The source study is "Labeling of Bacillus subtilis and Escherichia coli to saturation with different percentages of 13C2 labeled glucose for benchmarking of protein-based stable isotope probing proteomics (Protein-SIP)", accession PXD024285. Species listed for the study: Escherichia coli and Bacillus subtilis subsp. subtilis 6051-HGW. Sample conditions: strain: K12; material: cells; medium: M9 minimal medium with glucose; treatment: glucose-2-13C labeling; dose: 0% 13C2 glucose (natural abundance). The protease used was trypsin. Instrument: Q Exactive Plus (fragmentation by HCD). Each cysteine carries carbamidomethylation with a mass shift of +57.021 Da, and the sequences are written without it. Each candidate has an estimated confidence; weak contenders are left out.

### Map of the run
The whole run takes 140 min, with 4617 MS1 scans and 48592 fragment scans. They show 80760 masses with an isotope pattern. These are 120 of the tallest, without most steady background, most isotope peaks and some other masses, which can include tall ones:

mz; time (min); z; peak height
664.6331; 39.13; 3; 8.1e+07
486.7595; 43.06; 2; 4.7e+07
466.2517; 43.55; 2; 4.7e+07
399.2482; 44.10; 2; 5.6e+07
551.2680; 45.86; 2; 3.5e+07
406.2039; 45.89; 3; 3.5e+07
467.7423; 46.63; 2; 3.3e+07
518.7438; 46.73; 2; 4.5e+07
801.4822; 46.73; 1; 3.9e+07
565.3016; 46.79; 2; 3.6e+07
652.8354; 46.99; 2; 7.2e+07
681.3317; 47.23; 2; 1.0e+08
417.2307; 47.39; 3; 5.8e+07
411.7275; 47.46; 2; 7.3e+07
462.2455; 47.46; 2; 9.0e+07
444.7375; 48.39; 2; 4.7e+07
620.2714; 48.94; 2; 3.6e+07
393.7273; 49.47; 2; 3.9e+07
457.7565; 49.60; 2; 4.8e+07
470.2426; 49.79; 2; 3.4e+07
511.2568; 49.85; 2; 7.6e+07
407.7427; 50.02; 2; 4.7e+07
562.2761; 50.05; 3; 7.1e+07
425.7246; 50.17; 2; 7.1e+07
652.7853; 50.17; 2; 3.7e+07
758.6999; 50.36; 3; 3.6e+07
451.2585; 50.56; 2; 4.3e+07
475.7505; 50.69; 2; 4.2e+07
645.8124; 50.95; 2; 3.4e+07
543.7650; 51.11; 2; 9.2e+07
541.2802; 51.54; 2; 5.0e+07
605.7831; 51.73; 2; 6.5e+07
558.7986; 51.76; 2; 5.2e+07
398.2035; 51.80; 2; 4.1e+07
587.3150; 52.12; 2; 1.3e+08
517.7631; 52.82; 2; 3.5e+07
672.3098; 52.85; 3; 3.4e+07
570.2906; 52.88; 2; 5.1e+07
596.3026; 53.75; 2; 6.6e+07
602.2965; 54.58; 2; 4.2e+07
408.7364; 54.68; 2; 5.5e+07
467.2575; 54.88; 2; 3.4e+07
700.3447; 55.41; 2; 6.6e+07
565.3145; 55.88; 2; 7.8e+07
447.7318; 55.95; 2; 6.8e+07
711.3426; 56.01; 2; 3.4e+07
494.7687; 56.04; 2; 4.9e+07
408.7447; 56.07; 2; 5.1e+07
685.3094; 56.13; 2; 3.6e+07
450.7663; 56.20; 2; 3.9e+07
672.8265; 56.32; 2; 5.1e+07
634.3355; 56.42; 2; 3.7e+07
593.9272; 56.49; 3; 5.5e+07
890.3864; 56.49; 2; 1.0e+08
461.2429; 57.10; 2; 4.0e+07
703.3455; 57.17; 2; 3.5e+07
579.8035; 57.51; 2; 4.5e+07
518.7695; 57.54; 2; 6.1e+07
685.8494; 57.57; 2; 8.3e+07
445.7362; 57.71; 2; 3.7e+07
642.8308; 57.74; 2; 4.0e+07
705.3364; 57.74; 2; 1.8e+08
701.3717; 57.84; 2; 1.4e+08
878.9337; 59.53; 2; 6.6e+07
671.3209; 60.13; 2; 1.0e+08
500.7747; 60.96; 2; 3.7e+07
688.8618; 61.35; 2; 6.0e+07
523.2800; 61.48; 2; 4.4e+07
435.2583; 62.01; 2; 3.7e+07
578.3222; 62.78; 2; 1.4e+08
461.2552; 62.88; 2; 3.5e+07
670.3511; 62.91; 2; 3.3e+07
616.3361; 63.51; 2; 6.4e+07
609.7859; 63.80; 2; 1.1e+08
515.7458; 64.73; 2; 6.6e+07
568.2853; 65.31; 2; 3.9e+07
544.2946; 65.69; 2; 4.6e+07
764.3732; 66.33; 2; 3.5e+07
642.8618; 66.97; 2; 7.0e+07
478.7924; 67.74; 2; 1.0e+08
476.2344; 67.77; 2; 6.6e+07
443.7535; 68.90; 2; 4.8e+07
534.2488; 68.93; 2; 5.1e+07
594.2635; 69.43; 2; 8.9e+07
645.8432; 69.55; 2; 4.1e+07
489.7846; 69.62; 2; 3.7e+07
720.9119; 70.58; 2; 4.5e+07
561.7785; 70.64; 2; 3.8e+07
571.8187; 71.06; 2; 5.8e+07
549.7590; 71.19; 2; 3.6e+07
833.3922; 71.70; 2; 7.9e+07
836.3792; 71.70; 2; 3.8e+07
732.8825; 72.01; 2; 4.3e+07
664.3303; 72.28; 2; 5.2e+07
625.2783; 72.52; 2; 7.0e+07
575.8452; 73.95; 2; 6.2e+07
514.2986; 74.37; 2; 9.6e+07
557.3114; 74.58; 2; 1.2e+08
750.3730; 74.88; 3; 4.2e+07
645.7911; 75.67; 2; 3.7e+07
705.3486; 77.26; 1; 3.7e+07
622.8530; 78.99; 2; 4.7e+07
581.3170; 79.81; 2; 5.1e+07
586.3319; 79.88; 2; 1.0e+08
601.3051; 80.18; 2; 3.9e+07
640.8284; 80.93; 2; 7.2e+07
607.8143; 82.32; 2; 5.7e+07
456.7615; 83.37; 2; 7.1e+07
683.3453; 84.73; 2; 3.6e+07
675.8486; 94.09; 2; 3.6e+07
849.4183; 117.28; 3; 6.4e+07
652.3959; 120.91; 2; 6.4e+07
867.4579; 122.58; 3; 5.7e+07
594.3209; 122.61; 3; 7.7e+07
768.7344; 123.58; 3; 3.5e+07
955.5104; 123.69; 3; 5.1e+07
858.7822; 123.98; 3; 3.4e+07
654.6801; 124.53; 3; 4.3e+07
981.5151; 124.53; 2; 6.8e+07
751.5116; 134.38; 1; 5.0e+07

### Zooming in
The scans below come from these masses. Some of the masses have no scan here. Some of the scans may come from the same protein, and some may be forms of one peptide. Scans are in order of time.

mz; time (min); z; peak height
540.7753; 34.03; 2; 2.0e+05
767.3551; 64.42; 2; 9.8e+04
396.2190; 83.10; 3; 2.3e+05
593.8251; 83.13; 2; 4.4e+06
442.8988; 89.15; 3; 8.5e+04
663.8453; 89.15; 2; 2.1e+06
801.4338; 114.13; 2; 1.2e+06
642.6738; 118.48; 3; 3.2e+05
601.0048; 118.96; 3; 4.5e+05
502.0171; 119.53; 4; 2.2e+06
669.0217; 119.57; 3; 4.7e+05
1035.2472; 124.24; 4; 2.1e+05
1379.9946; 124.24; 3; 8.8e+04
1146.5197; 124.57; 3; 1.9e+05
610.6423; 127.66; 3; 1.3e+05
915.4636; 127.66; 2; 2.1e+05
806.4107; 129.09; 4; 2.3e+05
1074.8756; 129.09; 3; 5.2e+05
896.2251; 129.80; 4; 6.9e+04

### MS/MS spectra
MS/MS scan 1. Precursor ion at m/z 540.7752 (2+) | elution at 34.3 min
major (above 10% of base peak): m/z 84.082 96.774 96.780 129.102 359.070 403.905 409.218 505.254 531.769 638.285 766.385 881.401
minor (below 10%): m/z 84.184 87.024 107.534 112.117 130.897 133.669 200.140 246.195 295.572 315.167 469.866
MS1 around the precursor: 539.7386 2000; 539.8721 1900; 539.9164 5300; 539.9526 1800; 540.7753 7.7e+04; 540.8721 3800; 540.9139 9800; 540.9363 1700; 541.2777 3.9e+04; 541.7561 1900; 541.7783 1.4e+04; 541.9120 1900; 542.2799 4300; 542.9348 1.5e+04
Marked peaks: 84.082 -> K-17 immonium; 200.140 -> b(2); 315.167 -> b(3); 409.218 -> y(3); 505.254 -> y(8)^2; 531.769 -> precursor-18^2; 638.285 -> y(5); 766.385 -> y(6); 881.401 -> y(7)
ID: AKDKNDSFR
Probability correct: 99%

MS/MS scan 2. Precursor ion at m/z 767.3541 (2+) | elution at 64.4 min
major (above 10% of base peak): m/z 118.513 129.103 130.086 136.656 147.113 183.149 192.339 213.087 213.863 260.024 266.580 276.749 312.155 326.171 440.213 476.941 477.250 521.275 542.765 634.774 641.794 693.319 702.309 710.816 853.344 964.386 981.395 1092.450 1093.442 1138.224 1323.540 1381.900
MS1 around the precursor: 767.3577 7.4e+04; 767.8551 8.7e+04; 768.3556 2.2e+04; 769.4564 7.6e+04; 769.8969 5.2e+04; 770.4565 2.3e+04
Marked peaks: 129.103 -> y(1)-18; 130.086 -> y(1)-17; 147.113 -> y(1); 183.149 -> a(2); 213.087 -> int PD; 312.155 -> int PDV; 326.171 -> b(3); 440.213 -> int PDVQ; 521.275 -> y(4); 693.319 -> y(6); 702.309 -> y(12)-17^2; 710.816 -> y(12)^2; 853.344 -> y(7); 964.386 -> y(8)-17; 981.395 -> y(8); 1092.450 -> y(9)-17
ID: LPDVQQCGDCTLK
Probability correct: 99%

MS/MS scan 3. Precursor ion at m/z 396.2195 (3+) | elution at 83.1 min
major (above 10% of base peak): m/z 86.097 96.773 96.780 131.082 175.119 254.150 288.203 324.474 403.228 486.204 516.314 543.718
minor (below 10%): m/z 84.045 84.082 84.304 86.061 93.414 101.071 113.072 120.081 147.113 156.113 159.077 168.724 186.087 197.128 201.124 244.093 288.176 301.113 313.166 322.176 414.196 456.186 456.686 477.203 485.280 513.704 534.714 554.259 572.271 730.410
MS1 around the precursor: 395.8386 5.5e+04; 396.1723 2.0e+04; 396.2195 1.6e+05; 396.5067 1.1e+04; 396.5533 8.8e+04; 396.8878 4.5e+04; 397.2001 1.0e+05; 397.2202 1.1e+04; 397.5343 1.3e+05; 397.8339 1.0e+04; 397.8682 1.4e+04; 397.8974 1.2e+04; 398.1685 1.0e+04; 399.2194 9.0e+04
Marked peaks: 84.045 -> Q-17 immonium; 86.097 -> L/I immonium; 101.071 -> Q immonium; 131.082 -> a(2); 159.077 -> b(2); 175.119 -> y(1); 186.087 -> int GQ; 244.093 -> int QD; 254.150 -> b(3)-18; 288.203 -> y(2); 301.113 -> int GQD; 403.228 -> y(3); 414.196 -> int LGQD; 516.314 -> y(4); 554.259 -> b(6)-18; 572.271 -> b(6); 730.410 -> y(6)
ID: GTLGQDVIDIR
Probability correct: 99%

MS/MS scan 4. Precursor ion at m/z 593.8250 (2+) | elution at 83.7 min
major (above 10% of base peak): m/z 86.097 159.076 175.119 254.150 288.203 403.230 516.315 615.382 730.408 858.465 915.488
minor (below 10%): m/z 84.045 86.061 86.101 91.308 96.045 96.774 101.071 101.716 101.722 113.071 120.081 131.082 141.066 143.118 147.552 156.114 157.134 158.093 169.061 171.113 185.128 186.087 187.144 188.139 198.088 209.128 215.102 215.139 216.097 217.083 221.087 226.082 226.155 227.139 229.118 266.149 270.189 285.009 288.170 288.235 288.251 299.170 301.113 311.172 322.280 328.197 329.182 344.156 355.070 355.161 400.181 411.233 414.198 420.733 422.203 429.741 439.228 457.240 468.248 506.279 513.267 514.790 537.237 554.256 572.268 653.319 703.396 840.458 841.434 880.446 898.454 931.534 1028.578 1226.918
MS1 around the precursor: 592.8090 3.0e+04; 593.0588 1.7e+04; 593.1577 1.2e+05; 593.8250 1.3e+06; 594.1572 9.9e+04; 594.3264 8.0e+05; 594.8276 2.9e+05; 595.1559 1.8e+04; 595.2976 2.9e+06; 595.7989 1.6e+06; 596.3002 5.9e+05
The same neutral mass as scan 3, at another charge. Shared peaks include that scan's b(2), b(6), y(1), y(2), y(3), y(4) and y(6).
Marked peaks: 84.045 -> Q-17 immonium; 86.097 -> L/I immonium; 101.071 -> Q immonium; 131.082 -> a(2); 141.066 -> b(2)-18; 143.118 -> int LG-28; 158.093 -> y(1)-17; 159.076 -> b(2); 171.113 -> int LG; 175.119 -> y(1); 186.087 -> int GQ; 187.144 -> int TL-28; 215.102 -> int DV; 215.139 -> int TL; 229.118 -> int ID; 254.150 -> b(3)-18; 288.203 -> y(2); 299.170 -> int LGQ; 301.113 -> int GQD; 311.172 -> b(4)-18; 329.182 -> b(4); 400.181 -> int GQDV; 403.230 -> y(3); 414.198 -> int LGQD; 420.733 -> y(7)-18^2; 429.741 -> y(7)^2; 439.228 -> b(5)-18; 457.240 -> b(5); 506.279 -> y(9)-17^2; 514.790 -> y(9)^2; 516.315 -> y(4); 554.256 -> b(6)-18; 572.268 -> b(6); 615.382 -> y(5); 653.319 -> b(7)-18; 730.408 -> y(6); 840.458 -> y(7)-18; 841.434 -> y(7)-17; 858.465 -> y(7); 915.488 -> y(8); 1028.578 -> y(9)
ID: GTLGQDVIDIR
Probability correct: 99%

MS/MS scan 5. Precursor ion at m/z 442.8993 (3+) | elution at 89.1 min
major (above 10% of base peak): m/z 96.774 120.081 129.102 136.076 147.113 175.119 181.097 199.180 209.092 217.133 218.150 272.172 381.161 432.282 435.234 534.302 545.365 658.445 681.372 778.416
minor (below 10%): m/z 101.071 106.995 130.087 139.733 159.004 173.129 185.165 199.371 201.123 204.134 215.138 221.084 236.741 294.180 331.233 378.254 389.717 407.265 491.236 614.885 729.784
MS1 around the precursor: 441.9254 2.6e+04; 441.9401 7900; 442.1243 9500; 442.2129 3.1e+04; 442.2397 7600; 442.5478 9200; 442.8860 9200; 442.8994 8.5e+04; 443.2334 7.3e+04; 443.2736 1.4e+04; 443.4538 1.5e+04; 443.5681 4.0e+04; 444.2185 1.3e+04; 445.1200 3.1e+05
Marked peaks: 101.071 -> Q immonium; 120.081 -> F immonium; 136.076 -> Y immonium; 175.119 -> y(1); 272.172 -> y(2); 389.717 -> y(6)^2; 435.234 -> y(3); 534.302 -> y(4); 681.372 -> y(5)
ID: YSIGQPFVYPR
Probability correct: 99%

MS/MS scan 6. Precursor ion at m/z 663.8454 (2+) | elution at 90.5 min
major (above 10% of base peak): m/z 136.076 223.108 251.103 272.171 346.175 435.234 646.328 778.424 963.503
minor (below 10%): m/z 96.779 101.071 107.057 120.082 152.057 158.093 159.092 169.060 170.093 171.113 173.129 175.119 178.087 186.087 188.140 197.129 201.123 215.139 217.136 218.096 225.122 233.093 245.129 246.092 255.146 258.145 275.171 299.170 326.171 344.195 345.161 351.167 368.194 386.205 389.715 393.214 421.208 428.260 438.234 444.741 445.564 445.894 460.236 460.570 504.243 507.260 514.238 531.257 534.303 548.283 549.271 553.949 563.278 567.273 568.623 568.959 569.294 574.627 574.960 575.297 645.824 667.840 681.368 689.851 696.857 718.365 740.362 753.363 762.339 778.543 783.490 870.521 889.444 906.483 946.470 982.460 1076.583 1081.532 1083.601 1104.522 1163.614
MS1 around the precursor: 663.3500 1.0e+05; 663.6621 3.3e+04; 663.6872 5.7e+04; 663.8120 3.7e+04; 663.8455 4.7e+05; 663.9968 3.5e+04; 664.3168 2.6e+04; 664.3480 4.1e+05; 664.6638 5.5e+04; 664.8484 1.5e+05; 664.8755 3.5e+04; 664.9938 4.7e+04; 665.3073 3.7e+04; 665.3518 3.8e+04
Same neutral mass as scan 5, in a different charge state. Shared peaks include that scan's y(1), y(2), y(3), y(4), y(5) and y(6)^2.
Marked peaks: 101.071 -> Q immonium; 120.082 -> F immonium; 136.076 -> Y immonium; 158.093 -> y(1)-17; 171.113 -> int IG; 173.129 -> int SI-28; 175.119 -> y(1); 186.087 -> int GQ; 201.123 -> int SI; 223.108 -> a(2); 233.093 -> b(2)-18; 245.129 -> int PF; 251.103 -> b(2); 255.146 -> y(2)-17; 258.145 -> int SIG; 272.171 -> y(2); 299.170 -> int IGQ; 344.195 -> int PFV; 346.175 -> b(3)-18; 386.205 -> int SIGQ; 389.715 -> y(6)^2; 393.214 -> a(4); 421.208 -> b(4); 435.234 -> y(3); 507.260 -> int PFVY; 531.257 -> b(5)-18; 534.303 -> y(4); 549.271 -> b(5); 681.368 -> y(5); 778.424 -> y(6); 906.483 -> y(7); 946.470 -> y(8)-17; 963.503 -> y(8); 1076.583 -> y(9); 1163.614 -> y(10)
ID: YSIGQPFVYPR
Probability correct: 99%

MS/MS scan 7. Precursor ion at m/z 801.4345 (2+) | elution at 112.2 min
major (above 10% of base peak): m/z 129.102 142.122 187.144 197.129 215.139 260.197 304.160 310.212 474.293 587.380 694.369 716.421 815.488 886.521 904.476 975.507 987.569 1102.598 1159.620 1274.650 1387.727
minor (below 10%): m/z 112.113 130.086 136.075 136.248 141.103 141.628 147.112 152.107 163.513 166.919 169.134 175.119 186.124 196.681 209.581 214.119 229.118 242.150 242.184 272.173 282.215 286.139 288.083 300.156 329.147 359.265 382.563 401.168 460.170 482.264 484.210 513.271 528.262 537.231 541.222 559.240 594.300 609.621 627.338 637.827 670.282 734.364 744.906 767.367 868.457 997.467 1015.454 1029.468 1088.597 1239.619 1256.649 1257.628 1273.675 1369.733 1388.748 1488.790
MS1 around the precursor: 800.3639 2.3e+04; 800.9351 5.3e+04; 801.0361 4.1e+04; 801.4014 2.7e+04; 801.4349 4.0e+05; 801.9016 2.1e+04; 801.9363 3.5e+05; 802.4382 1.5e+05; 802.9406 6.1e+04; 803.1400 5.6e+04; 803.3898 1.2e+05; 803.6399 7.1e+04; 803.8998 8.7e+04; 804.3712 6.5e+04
Marked peaks: 129.102 -> y(1)-18; 130.086 -> y(1)-17; 147.112 -> y(1); 187.144 -> a(2); 197.129 -> b(2)-18; 215.139 -> b(2); 229.118 -> int LN[+0.9840]; 242.184 -> y(2)-18; 260.197 -> y(2); 286.139 -> int LN[+0.9840]G; 288.083 -> int N[+0.9840]GD; 300.156 -> int AVE; 310.212 -> b(3)-18; 359.265 -> y(3); 401.168 -> int LN[+0.9840]GD; 474.293 -> y(4); 482.264 -> b(5)-18; 587.380 -> y(5); 637.827 -> y(12)^2; 694.369 -> y(13)^2; 716.421 -> y(6); 744.906 -> y(14)^2; 815.488 -> y(7); 886.521 -> y(8); 987.569 -> y(9); 1102.598 -> y(10); 1159.620 -> y(11); 1256.649 -> y(12)-18; 1257.628 -> y(12)-17; 1274.650 -> y(12); 1369.733 -> y(13)-18; 1387.727 -> y(13); 1488.790 -> y(14)
ID: LTLN[+0.9840]GDTAVELDVLK
Probability correct: 99%

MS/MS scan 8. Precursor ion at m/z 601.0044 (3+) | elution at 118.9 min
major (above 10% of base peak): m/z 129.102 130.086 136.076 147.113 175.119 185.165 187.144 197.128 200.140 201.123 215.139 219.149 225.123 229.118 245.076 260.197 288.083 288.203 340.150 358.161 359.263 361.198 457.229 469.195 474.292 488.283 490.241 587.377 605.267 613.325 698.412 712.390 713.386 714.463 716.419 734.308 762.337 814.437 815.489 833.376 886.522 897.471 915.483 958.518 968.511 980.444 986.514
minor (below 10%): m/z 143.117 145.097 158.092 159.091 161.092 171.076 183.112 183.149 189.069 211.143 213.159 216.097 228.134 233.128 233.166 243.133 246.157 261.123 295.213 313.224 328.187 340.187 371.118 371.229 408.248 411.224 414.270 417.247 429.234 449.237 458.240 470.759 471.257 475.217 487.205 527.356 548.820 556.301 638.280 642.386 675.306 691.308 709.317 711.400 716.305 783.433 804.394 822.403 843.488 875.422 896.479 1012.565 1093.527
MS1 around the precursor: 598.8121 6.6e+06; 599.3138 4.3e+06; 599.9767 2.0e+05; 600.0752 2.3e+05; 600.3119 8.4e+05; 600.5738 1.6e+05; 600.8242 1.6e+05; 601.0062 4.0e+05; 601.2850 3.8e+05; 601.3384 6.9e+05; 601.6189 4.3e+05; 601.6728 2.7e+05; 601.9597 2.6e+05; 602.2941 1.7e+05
Compared with scan 7, the neutral mass is about 199.14 Da heavier. The peaks in common include that scan's y(1), y(2), y(3), y(4), y(5), y(6), y(7) and y(8). Moved by the same mass: scan 7's b(2) to 414.270 (b(4) here).
Marked peaks: 129.102 -> y(1)-18; 130.086 -> y(1)-17; 147.113 -> y(1); 183.112 -> b(2)-17; 200.140 -> b(2); 260.197 -> y(2); 288.083 -> int N[+0.9840]GD; 295.213 -> b(3)-18; 313.224 -> b(3); 328.187 -> int LDV; 340.150 -> int ELD-18; 358.161 -> int ELD; 359.263 -> y(3); 408.248 -> y(7)^2; 414.270 -> b(4); 449.237 -> b(9)-18^2; 457.229 -> int VELD; 458.240 -> b(9)^2; 474.292 -> y(4); 527.356 -> b(5); 587.377 -> y(5); 642.386 -> b(6); 698.412 -> y(6)-18; 716.419 -> y(6); 814.437 -> b(8); 815.489 -> y(7); 886.522 -> y(8); 897.471 -> b(9)-18; 915.483 -> b(9); 958.518 -> a(10); 968.511 -> b(10)-18; 986.514 -> b(10)
ID: AKLTLN[+0.9840]GDTAVELDVLK
Probability correct: 99%

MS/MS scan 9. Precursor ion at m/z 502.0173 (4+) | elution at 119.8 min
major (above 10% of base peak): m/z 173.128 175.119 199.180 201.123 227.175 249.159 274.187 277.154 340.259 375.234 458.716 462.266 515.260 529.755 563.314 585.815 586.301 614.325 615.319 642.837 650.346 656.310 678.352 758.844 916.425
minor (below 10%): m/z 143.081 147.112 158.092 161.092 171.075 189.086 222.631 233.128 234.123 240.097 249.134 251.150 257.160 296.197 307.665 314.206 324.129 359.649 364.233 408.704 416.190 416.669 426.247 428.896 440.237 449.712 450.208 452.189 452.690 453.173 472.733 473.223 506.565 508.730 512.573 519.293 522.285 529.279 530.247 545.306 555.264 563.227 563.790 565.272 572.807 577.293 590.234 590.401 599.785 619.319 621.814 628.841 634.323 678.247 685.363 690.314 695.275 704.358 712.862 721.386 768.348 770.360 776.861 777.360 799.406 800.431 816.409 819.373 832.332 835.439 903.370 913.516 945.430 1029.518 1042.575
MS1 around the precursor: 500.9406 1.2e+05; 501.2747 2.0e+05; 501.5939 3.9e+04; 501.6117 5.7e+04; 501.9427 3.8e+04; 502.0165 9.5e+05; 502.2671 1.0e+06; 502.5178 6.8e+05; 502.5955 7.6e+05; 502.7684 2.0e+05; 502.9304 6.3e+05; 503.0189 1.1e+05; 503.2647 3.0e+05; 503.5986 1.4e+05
Marked peaks: 158.092 -> y(1)-17; 161.092 -> int ST-28; 171.075 -> int ST-18; 173.128 -> int TV-28; 175.119 -> y(1); 189.086 -> int ST; 199.180 -> a(2); 201.123 -> int TV; 222.631 -> y(4)-18^2; 227.175 -> b(2); 251.150 -> int LH; 257.160 -> y(2)-17; 274.187 -> y(2); 324.129 -> int HAD; 340.259 -> b(3); 364.233 -> int ILH; 375.234 -> y(3); 428.896 -> b(11)^3; 453.173 -> int ADHE; 462.266 -> y(4); 545.306 -> y(5)-18; 563.314 -> y(5); 585.815 -> b(10)^2; 590.401 -> b(5); 634.323 -> b(11)-17^2; 642.837 -> b(11)^2; 650.346 -> y(6); 678.352 -> b(12)^2; 704.358 -> y(7)-17; 712.862 -> b(13)-18^2; 721.386 -> y(7); 768.348 -> y(14)-17^2; 776.861 -> y(14)^2; 913.516 -> b(8); 1042.575 -> b(9)
ID: ILILHADHEQNASTSTVR
Probability correct: 99%
Probable second peptide in the scan: YLSLLPYTDRHQ, charge 3, m/z 502.60; its peaks: 277.154 -> b(2); 440.237 -> y(3); 555.264 -> y(4); 656.310 -> y(5); 819.373 -> y(6); 916.425 -> y(7)

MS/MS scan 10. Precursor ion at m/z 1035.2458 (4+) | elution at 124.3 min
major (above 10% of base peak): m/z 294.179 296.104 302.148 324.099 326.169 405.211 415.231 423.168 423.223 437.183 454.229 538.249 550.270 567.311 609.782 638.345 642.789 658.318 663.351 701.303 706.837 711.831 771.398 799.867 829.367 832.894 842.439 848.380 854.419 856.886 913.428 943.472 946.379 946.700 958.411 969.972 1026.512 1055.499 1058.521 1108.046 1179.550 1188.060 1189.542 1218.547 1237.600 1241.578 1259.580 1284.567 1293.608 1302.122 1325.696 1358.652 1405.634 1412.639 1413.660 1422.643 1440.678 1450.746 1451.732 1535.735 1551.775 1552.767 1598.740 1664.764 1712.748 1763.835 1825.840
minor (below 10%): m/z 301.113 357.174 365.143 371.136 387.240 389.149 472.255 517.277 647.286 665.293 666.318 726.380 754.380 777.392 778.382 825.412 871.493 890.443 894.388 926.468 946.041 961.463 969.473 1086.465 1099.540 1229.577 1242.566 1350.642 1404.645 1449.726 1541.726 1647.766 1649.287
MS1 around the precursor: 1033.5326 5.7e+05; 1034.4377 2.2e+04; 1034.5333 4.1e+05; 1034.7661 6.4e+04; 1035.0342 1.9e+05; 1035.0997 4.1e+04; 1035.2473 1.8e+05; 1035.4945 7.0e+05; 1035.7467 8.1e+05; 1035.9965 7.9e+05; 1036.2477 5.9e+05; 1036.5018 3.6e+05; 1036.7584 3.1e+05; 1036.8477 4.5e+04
Marked peaks: 294.179 -> y(2); 296.104 -> int CY-28; 301.113 -> int NGE; 302.148 -> b(3); 324.099 -> int CY; 326.169 -> int PID; 357.174 -> int IDQ; 365.143 -> int SNY; 371.136 -> int EVC-18; 387.240 -> a(4); 389.149 -> int EVC; 405.211 -> y(3)-18; 415.231 -> b(4); 423.168 -> int VCY; 423.223 -> y(3); 437.183 -> int CYI; 454.229 -> int PIDQ; 538.249 -> y(4); 550.270 -> int CYIL; 567.311 -> int PIDQL; 638.345 -> int PIDQLA; 642.789 -> y(10)^2; 658.318 -> b(6); 701.303 -> y(5); 706.837 -> y(11)^2; 754.380 -> b(7)-17; 771.398 -> b(7); 799.867 -> y(13)^2; 829.367 -> y(6); 842.439 -> b(8); 848.380 -> y(14)-17^2; 856.886 -> y(14)^2; 913.428 -> y(15)^2; 926.468 -> b(9)-17; 943.472 -> b(9); 958.411 -> y(7); 961.463 -> y(16)-17^2; 969.972 -> y(16)^2; 1026.512 -> y(17)^2; 1058.521 -> b(10); 1086.465 -> y(8); 1099.540 -> y(18)-17^2; 1108.046 -> y(18)^2; 1179.550 -> y(19)-17^2; 1188.060 -> y(19)^2; 1237.600 -> y(20)^2; 1241.578 -> b(12)-18; 1242.566 -> b(12)-17; 1259.580 -> b(12); 1284.567 -> y(10); 1293.608 -> y(21)-17^2; 1302.122 -> y(21)^2; 1358.652 -> y(22)^2; 1404.645 -> b(13)-18; 1405.634 -> b(13)-17; 1412.639 -> y(11); 1422.643 -> b(13); 1535.735 -> b(14); 1541.726 -> y(12); 1598.740 -> y(13); 1647.766 -> b(15)-17; 1664.764 -> b(15); 1712.748 -> y(14); 1763.835 -> b(16); 1825.840 -> y(15)
ID: GFPIDQLATDSNYLEVCYILLNGEKPTQEQYDEFK
Probability correct: 99%

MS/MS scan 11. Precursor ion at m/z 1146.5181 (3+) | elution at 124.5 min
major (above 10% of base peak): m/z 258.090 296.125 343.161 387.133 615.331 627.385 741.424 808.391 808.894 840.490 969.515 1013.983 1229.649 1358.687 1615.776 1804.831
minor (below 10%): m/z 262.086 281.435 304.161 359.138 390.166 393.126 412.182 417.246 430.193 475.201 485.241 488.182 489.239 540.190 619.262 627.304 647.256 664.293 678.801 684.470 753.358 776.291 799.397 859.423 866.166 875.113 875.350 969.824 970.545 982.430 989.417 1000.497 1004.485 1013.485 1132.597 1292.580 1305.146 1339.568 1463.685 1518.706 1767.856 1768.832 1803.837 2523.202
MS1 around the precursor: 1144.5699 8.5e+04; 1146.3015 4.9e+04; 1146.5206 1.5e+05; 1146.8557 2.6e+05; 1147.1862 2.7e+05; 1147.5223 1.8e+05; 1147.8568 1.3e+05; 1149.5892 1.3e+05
Marked peaks: 258.090 -> int PC; 262.086 -> int NM[+15.9949]; 304.161 -> y(2); 343.161 -> b(3); 359.138 -> int TPC; 387.133 -> int PCE; 390.166 -> int EPY; 393.126 -> int NM[+15.9949]M; 412.182 -> b(4)-18; 417.246 -> y(3); 430.193 -> b(4); 488.182 -> int TPCE; 540.190 -> int NM[+15.9949]MF; 615.331 -> y(10)^2; 627.385 -> y(5); 647.256 -> b(6)-17; 664.293 -> b(6); 741.424 -> y(6); 776.291 -> int PCEPYE; 799.397 -> y(13)-18^2; 808.391 -> y(13)^2; 808.894 -> y(13)^2 iso1; 840.490 -> y(7); 982.430 -> b(9); 1132.597 -> y(9); 1229.649 -> y(10); 1292.580 -> b(12)-64; 1339.568 -> b(12)-17; 1358.687 -> y(11); 1518.706 -> y(12); 1615.776 -> y(13); 1803.837 -> y(15)
ID: NDLSYAGNFLNM[+15.9949]MFSTPCEPYEVNPILER
Probability correct: 95%

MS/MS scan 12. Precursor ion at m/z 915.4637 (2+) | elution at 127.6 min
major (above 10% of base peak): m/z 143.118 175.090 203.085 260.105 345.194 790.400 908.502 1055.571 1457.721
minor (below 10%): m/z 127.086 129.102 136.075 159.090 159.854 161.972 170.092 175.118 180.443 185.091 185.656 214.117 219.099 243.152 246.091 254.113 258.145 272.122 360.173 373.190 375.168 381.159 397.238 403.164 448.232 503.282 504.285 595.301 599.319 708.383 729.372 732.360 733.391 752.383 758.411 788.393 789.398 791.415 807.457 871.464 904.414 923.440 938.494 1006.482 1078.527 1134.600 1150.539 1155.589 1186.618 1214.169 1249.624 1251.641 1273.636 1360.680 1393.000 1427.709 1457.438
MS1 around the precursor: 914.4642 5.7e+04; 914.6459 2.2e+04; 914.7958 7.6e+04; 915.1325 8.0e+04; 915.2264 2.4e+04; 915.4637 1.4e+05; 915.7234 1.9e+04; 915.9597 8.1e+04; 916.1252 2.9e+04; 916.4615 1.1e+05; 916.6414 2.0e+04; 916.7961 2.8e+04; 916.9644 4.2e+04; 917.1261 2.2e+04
Marked peaks: 175.090 -> a(2); 175.118 -> y(1); 185.091 -> int PS; 203.085 -> b(2); 254.113 -> int PSS-18; 260.105 -> b(3); 272.122 -> int PSS; 345.194 -> a(4); 360.173 -> y(3)-17; 373.190 -> b(4); 403.164 -> int PSSM; 448.232 -> y(4); 595.301 -> y(5); 708.383 -> y(6); 729.372 -> y(13)^2; 807.457 -> y(7); 904.414 -> b(9)-18; 908.502 -> y(8); 1055.571 -> y(9); 1186.618 -> y(10); 1273.636 -> y(11); 1360.680 -> y(12); 1457.721 -> y(13)
ID: AMGIPSSMFTVIFAMAR
Probability correct: 90%

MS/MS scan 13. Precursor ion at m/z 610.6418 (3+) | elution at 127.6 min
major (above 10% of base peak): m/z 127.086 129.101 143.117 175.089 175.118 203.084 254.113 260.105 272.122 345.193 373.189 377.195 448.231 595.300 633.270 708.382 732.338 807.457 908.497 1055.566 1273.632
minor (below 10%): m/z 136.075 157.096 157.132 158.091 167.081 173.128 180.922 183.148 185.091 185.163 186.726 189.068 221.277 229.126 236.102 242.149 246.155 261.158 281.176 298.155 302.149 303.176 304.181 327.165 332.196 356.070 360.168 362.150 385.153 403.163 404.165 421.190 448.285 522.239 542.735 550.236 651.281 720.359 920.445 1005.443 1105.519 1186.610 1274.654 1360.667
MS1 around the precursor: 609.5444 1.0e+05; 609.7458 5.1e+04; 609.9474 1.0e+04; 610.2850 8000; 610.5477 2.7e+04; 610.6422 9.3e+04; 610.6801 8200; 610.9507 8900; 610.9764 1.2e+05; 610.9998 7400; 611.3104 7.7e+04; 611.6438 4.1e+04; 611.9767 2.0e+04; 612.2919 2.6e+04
The same neutral mass as scan 12, in a different charge state and at about the same time. The peaks in common include that scan's y(5), y(6), y(7), y(8), y(9), y(10), y(11) and y(12).
Marked peaks: 157.096 -> int PS-28; 158.091 -> y(1)-17; 167.081 -> int PS-18; 175.089 -> a(2); 175.118 -> y(1); 185.091 -> int PS; 189.068 -> int MG; 203.084 -> b(2); 229.126 -> y(2)-17; 246.155 -> y(2); 254.113 -> int PSS-18; 260.105 -> b(3); 261.158 -> int IF; 272.122 -> int PSS; 298.155 -> y(5)^2; 332.196 -> int IFA; 345.193 -> a(4); 360.168 -> y(3)-17; 373.189 -> b(4); 377.195 -> y(3); 403.163 -> int PSSM; 421.190 -> int FAMA; 448.231 -> y(4); 595.300 -> y(5); 651.281 -> int PSSMFT; 708.382 -> y(6); 720.359 -> y(13)-18^2; 807.457 -> y(7); 908.497 -> y(8); 1005.443 -> b(10)-18; 1055.566 -> y(9); 1186.610 -> y(10); 1273.632 -> y(11); 1360.667 -> y(12)
ID: AMGIPSSMFTVIFAMAR
Probability correct: 99%

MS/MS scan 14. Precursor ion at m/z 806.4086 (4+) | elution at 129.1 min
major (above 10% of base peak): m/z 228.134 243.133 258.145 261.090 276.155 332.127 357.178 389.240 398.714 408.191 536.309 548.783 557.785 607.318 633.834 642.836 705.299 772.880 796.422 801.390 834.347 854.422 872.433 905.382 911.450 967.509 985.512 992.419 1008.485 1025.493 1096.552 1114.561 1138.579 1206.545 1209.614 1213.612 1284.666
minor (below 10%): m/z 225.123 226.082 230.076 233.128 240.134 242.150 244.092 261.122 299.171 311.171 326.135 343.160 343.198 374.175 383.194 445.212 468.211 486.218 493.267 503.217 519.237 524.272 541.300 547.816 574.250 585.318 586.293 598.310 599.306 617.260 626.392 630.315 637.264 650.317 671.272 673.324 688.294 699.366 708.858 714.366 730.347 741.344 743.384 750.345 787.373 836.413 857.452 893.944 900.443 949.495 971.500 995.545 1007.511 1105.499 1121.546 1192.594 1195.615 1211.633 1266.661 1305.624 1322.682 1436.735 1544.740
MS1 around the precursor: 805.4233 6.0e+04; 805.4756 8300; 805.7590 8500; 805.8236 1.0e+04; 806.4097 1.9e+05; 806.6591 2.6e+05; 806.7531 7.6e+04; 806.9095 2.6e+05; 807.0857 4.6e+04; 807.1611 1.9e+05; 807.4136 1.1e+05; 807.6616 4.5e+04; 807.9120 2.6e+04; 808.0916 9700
Marked peaks: 225.123 -> b(2)-18; 226.082 -> int EN-18; 228.134 -> int NI; 230.076 -> int ND; 233.128 -> int PY-28; 243.133 -> b(2); 244.092 -> int EN; 258.145 -> y(2)-18; 261.090 -> int ME; 261.122 -> int PY; 276.155 -> y(2); 299.171 -> int NIA; 332.127 -> int AME; 343.160 -> int LND; 357.178 -> int LEN; 374.175 -> int MEL; 383.194 -> b(4)-18; 389.240 -> y(3); 398.714 -> y(6)^2; 408.191 -> int PYF; 445.212 -> int AMEL; 486.218 -> int ELEN; 493.267 -> b(9)^2; 503.217 -> int MELE; 536.309 -> y(4); 548.783 -> b(10)-18^2; 557.785 -> b(10)^2; 598.310 -> b(11)-18^2; 607.318 -> b(11)^2; 633.834 -> b(12)-18^2; 642.836 -> b(12)^2; 650.317 -> int PYFIE; 699.366 -> y(5); 741.344 -> b(7)-18; 772.880 -> b(14)^2; 796.422 -> y(6); 854.422 -> b(8)-18; 872.433 -> b(8); 893.944 -> b(16)^2; 911.450 -> y(7); 967.509 -> b(9)-18; 985.512 -> b(9); 1007.511 -> b(18)^2; 1025.493 -> y(8); 1096.552 -> b(10)-18; 1114.561 -> b(10); 1121.546 -> y(9)-17; 1138.579 -> y(9); 1192.594 -> y(10)-17; 1195.615 -> b(11)-18; 1209.614 -> y(10); 1266.661 -> b(12)-18; 1284.666 -> b(12); 1322.682 -> y(11); 1436.735 -> y(12); 1544.740 -> b(14)
ID: ELGTKDDLLEVAMELENIALNDPYFIEK
Probability correct: 99%
Probable second peptide in the scan: LQTLGLTQGTVVTISAEGEDEQK, charge 3, m/z 806.42; its peaks: 242.150 -> b(2); 343.198 -> b(3); 519.237 -> y(4); 705.299 -> y(6); 834.347 -> y(7); 905.382 -> y(8); 992.419 -> y(9); 1105.499 -> y(10); 1206.545 -> y(11)

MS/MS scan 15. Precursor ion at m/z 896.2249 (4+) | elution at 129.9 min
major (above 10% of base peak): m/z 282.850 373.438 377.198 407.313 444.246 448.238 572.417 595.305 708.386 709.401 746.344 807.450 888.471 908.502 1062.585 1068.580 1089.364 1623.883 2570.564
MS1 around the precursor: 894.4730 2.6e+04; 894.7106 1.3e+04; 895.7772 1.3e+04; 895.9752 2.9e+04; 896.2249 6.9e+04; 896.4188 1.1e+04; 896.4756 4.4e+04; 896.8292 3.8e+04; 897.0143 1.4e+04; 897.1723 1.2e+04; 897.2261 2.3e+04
Marked peaks: 377.198 -> y(3); 448.238 -> y(4); 595.305 -> y(5); 708.386 -> y(6); 807.450 -> y(7); 908.502 -> y(8); 1062.585 -> b(19)^2; 1623.883 -> b(14)
ID: KLYPNVDFYSGIILKAMGIPSSMFTVIFAMAR at M+1
Probability correct: 90%

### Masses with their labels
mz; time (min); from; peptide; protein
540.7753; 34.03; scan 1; AKDKNDSFR; gltA
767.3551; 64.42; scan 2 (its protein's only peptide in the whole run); LPDVQQCGDCTLK; fhuF (rests on one peptide)
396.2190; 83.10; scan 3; GTLGQDVIDIR; gltA
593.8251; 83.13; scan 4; GTLGQDVIDIR; gltA
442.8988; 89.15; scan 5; YSIGQPFVYPR; gltA
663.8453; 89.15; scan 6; YSIGQPFVYPR; gltA
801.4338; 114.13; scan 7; LTLN[+0.9840]GDTAVELDVLK; gltA
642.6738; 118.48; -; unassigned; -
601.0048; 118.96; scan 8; AKLTLN[+0.9840]GDTAVELDVLK; gltA
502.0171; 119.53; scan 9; ILILHADHEQNASTSTVR; gltA
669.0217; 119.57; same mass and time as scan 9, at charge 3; ILILHADHEQNASTSTVR; gltA
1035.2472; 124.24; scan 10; GFPIDQLATDSNYLEVCYILLNGEKPTQEQYDEFK; gltA
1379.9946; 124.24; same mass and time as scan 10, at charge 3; GFPIDQLATDSNYLEVCYILLNGEKPTQEQYDEFK; gltA
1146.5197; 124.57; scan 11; NDLSYAGNFLNM[+15.9949]MFSTPCEPYEVNPILER; gltA
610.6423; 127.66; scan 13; AMGIPSSMFTVIFAMAR; gltA
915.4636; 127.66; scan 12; AMGIPSSMFTVIFAMAR; gltA
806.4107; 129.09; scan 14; ELGTKDDLLEVAMELENIALNDPYFIEK; gltA
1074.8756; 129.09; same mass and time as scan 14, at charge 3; ELGTKDDLLEVAMELENIALNDPYFIEK; gltA
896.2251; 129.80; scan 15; KLYPNVDFYSGIILKAMGIPSSMFTVIFAMAR at M+1; gltA

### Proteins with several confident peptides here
- Scans 1, 3, 4, 5, 6, 7, 8, 9, 10, 11, 12, 13, 14 and 15: 11 peptides of Citrate synthase (gltA, P0ABH7). These scans cover residues 6-33, 71-105, 179-218, 223-240, 292-300 and 329-388 of its 427 residues.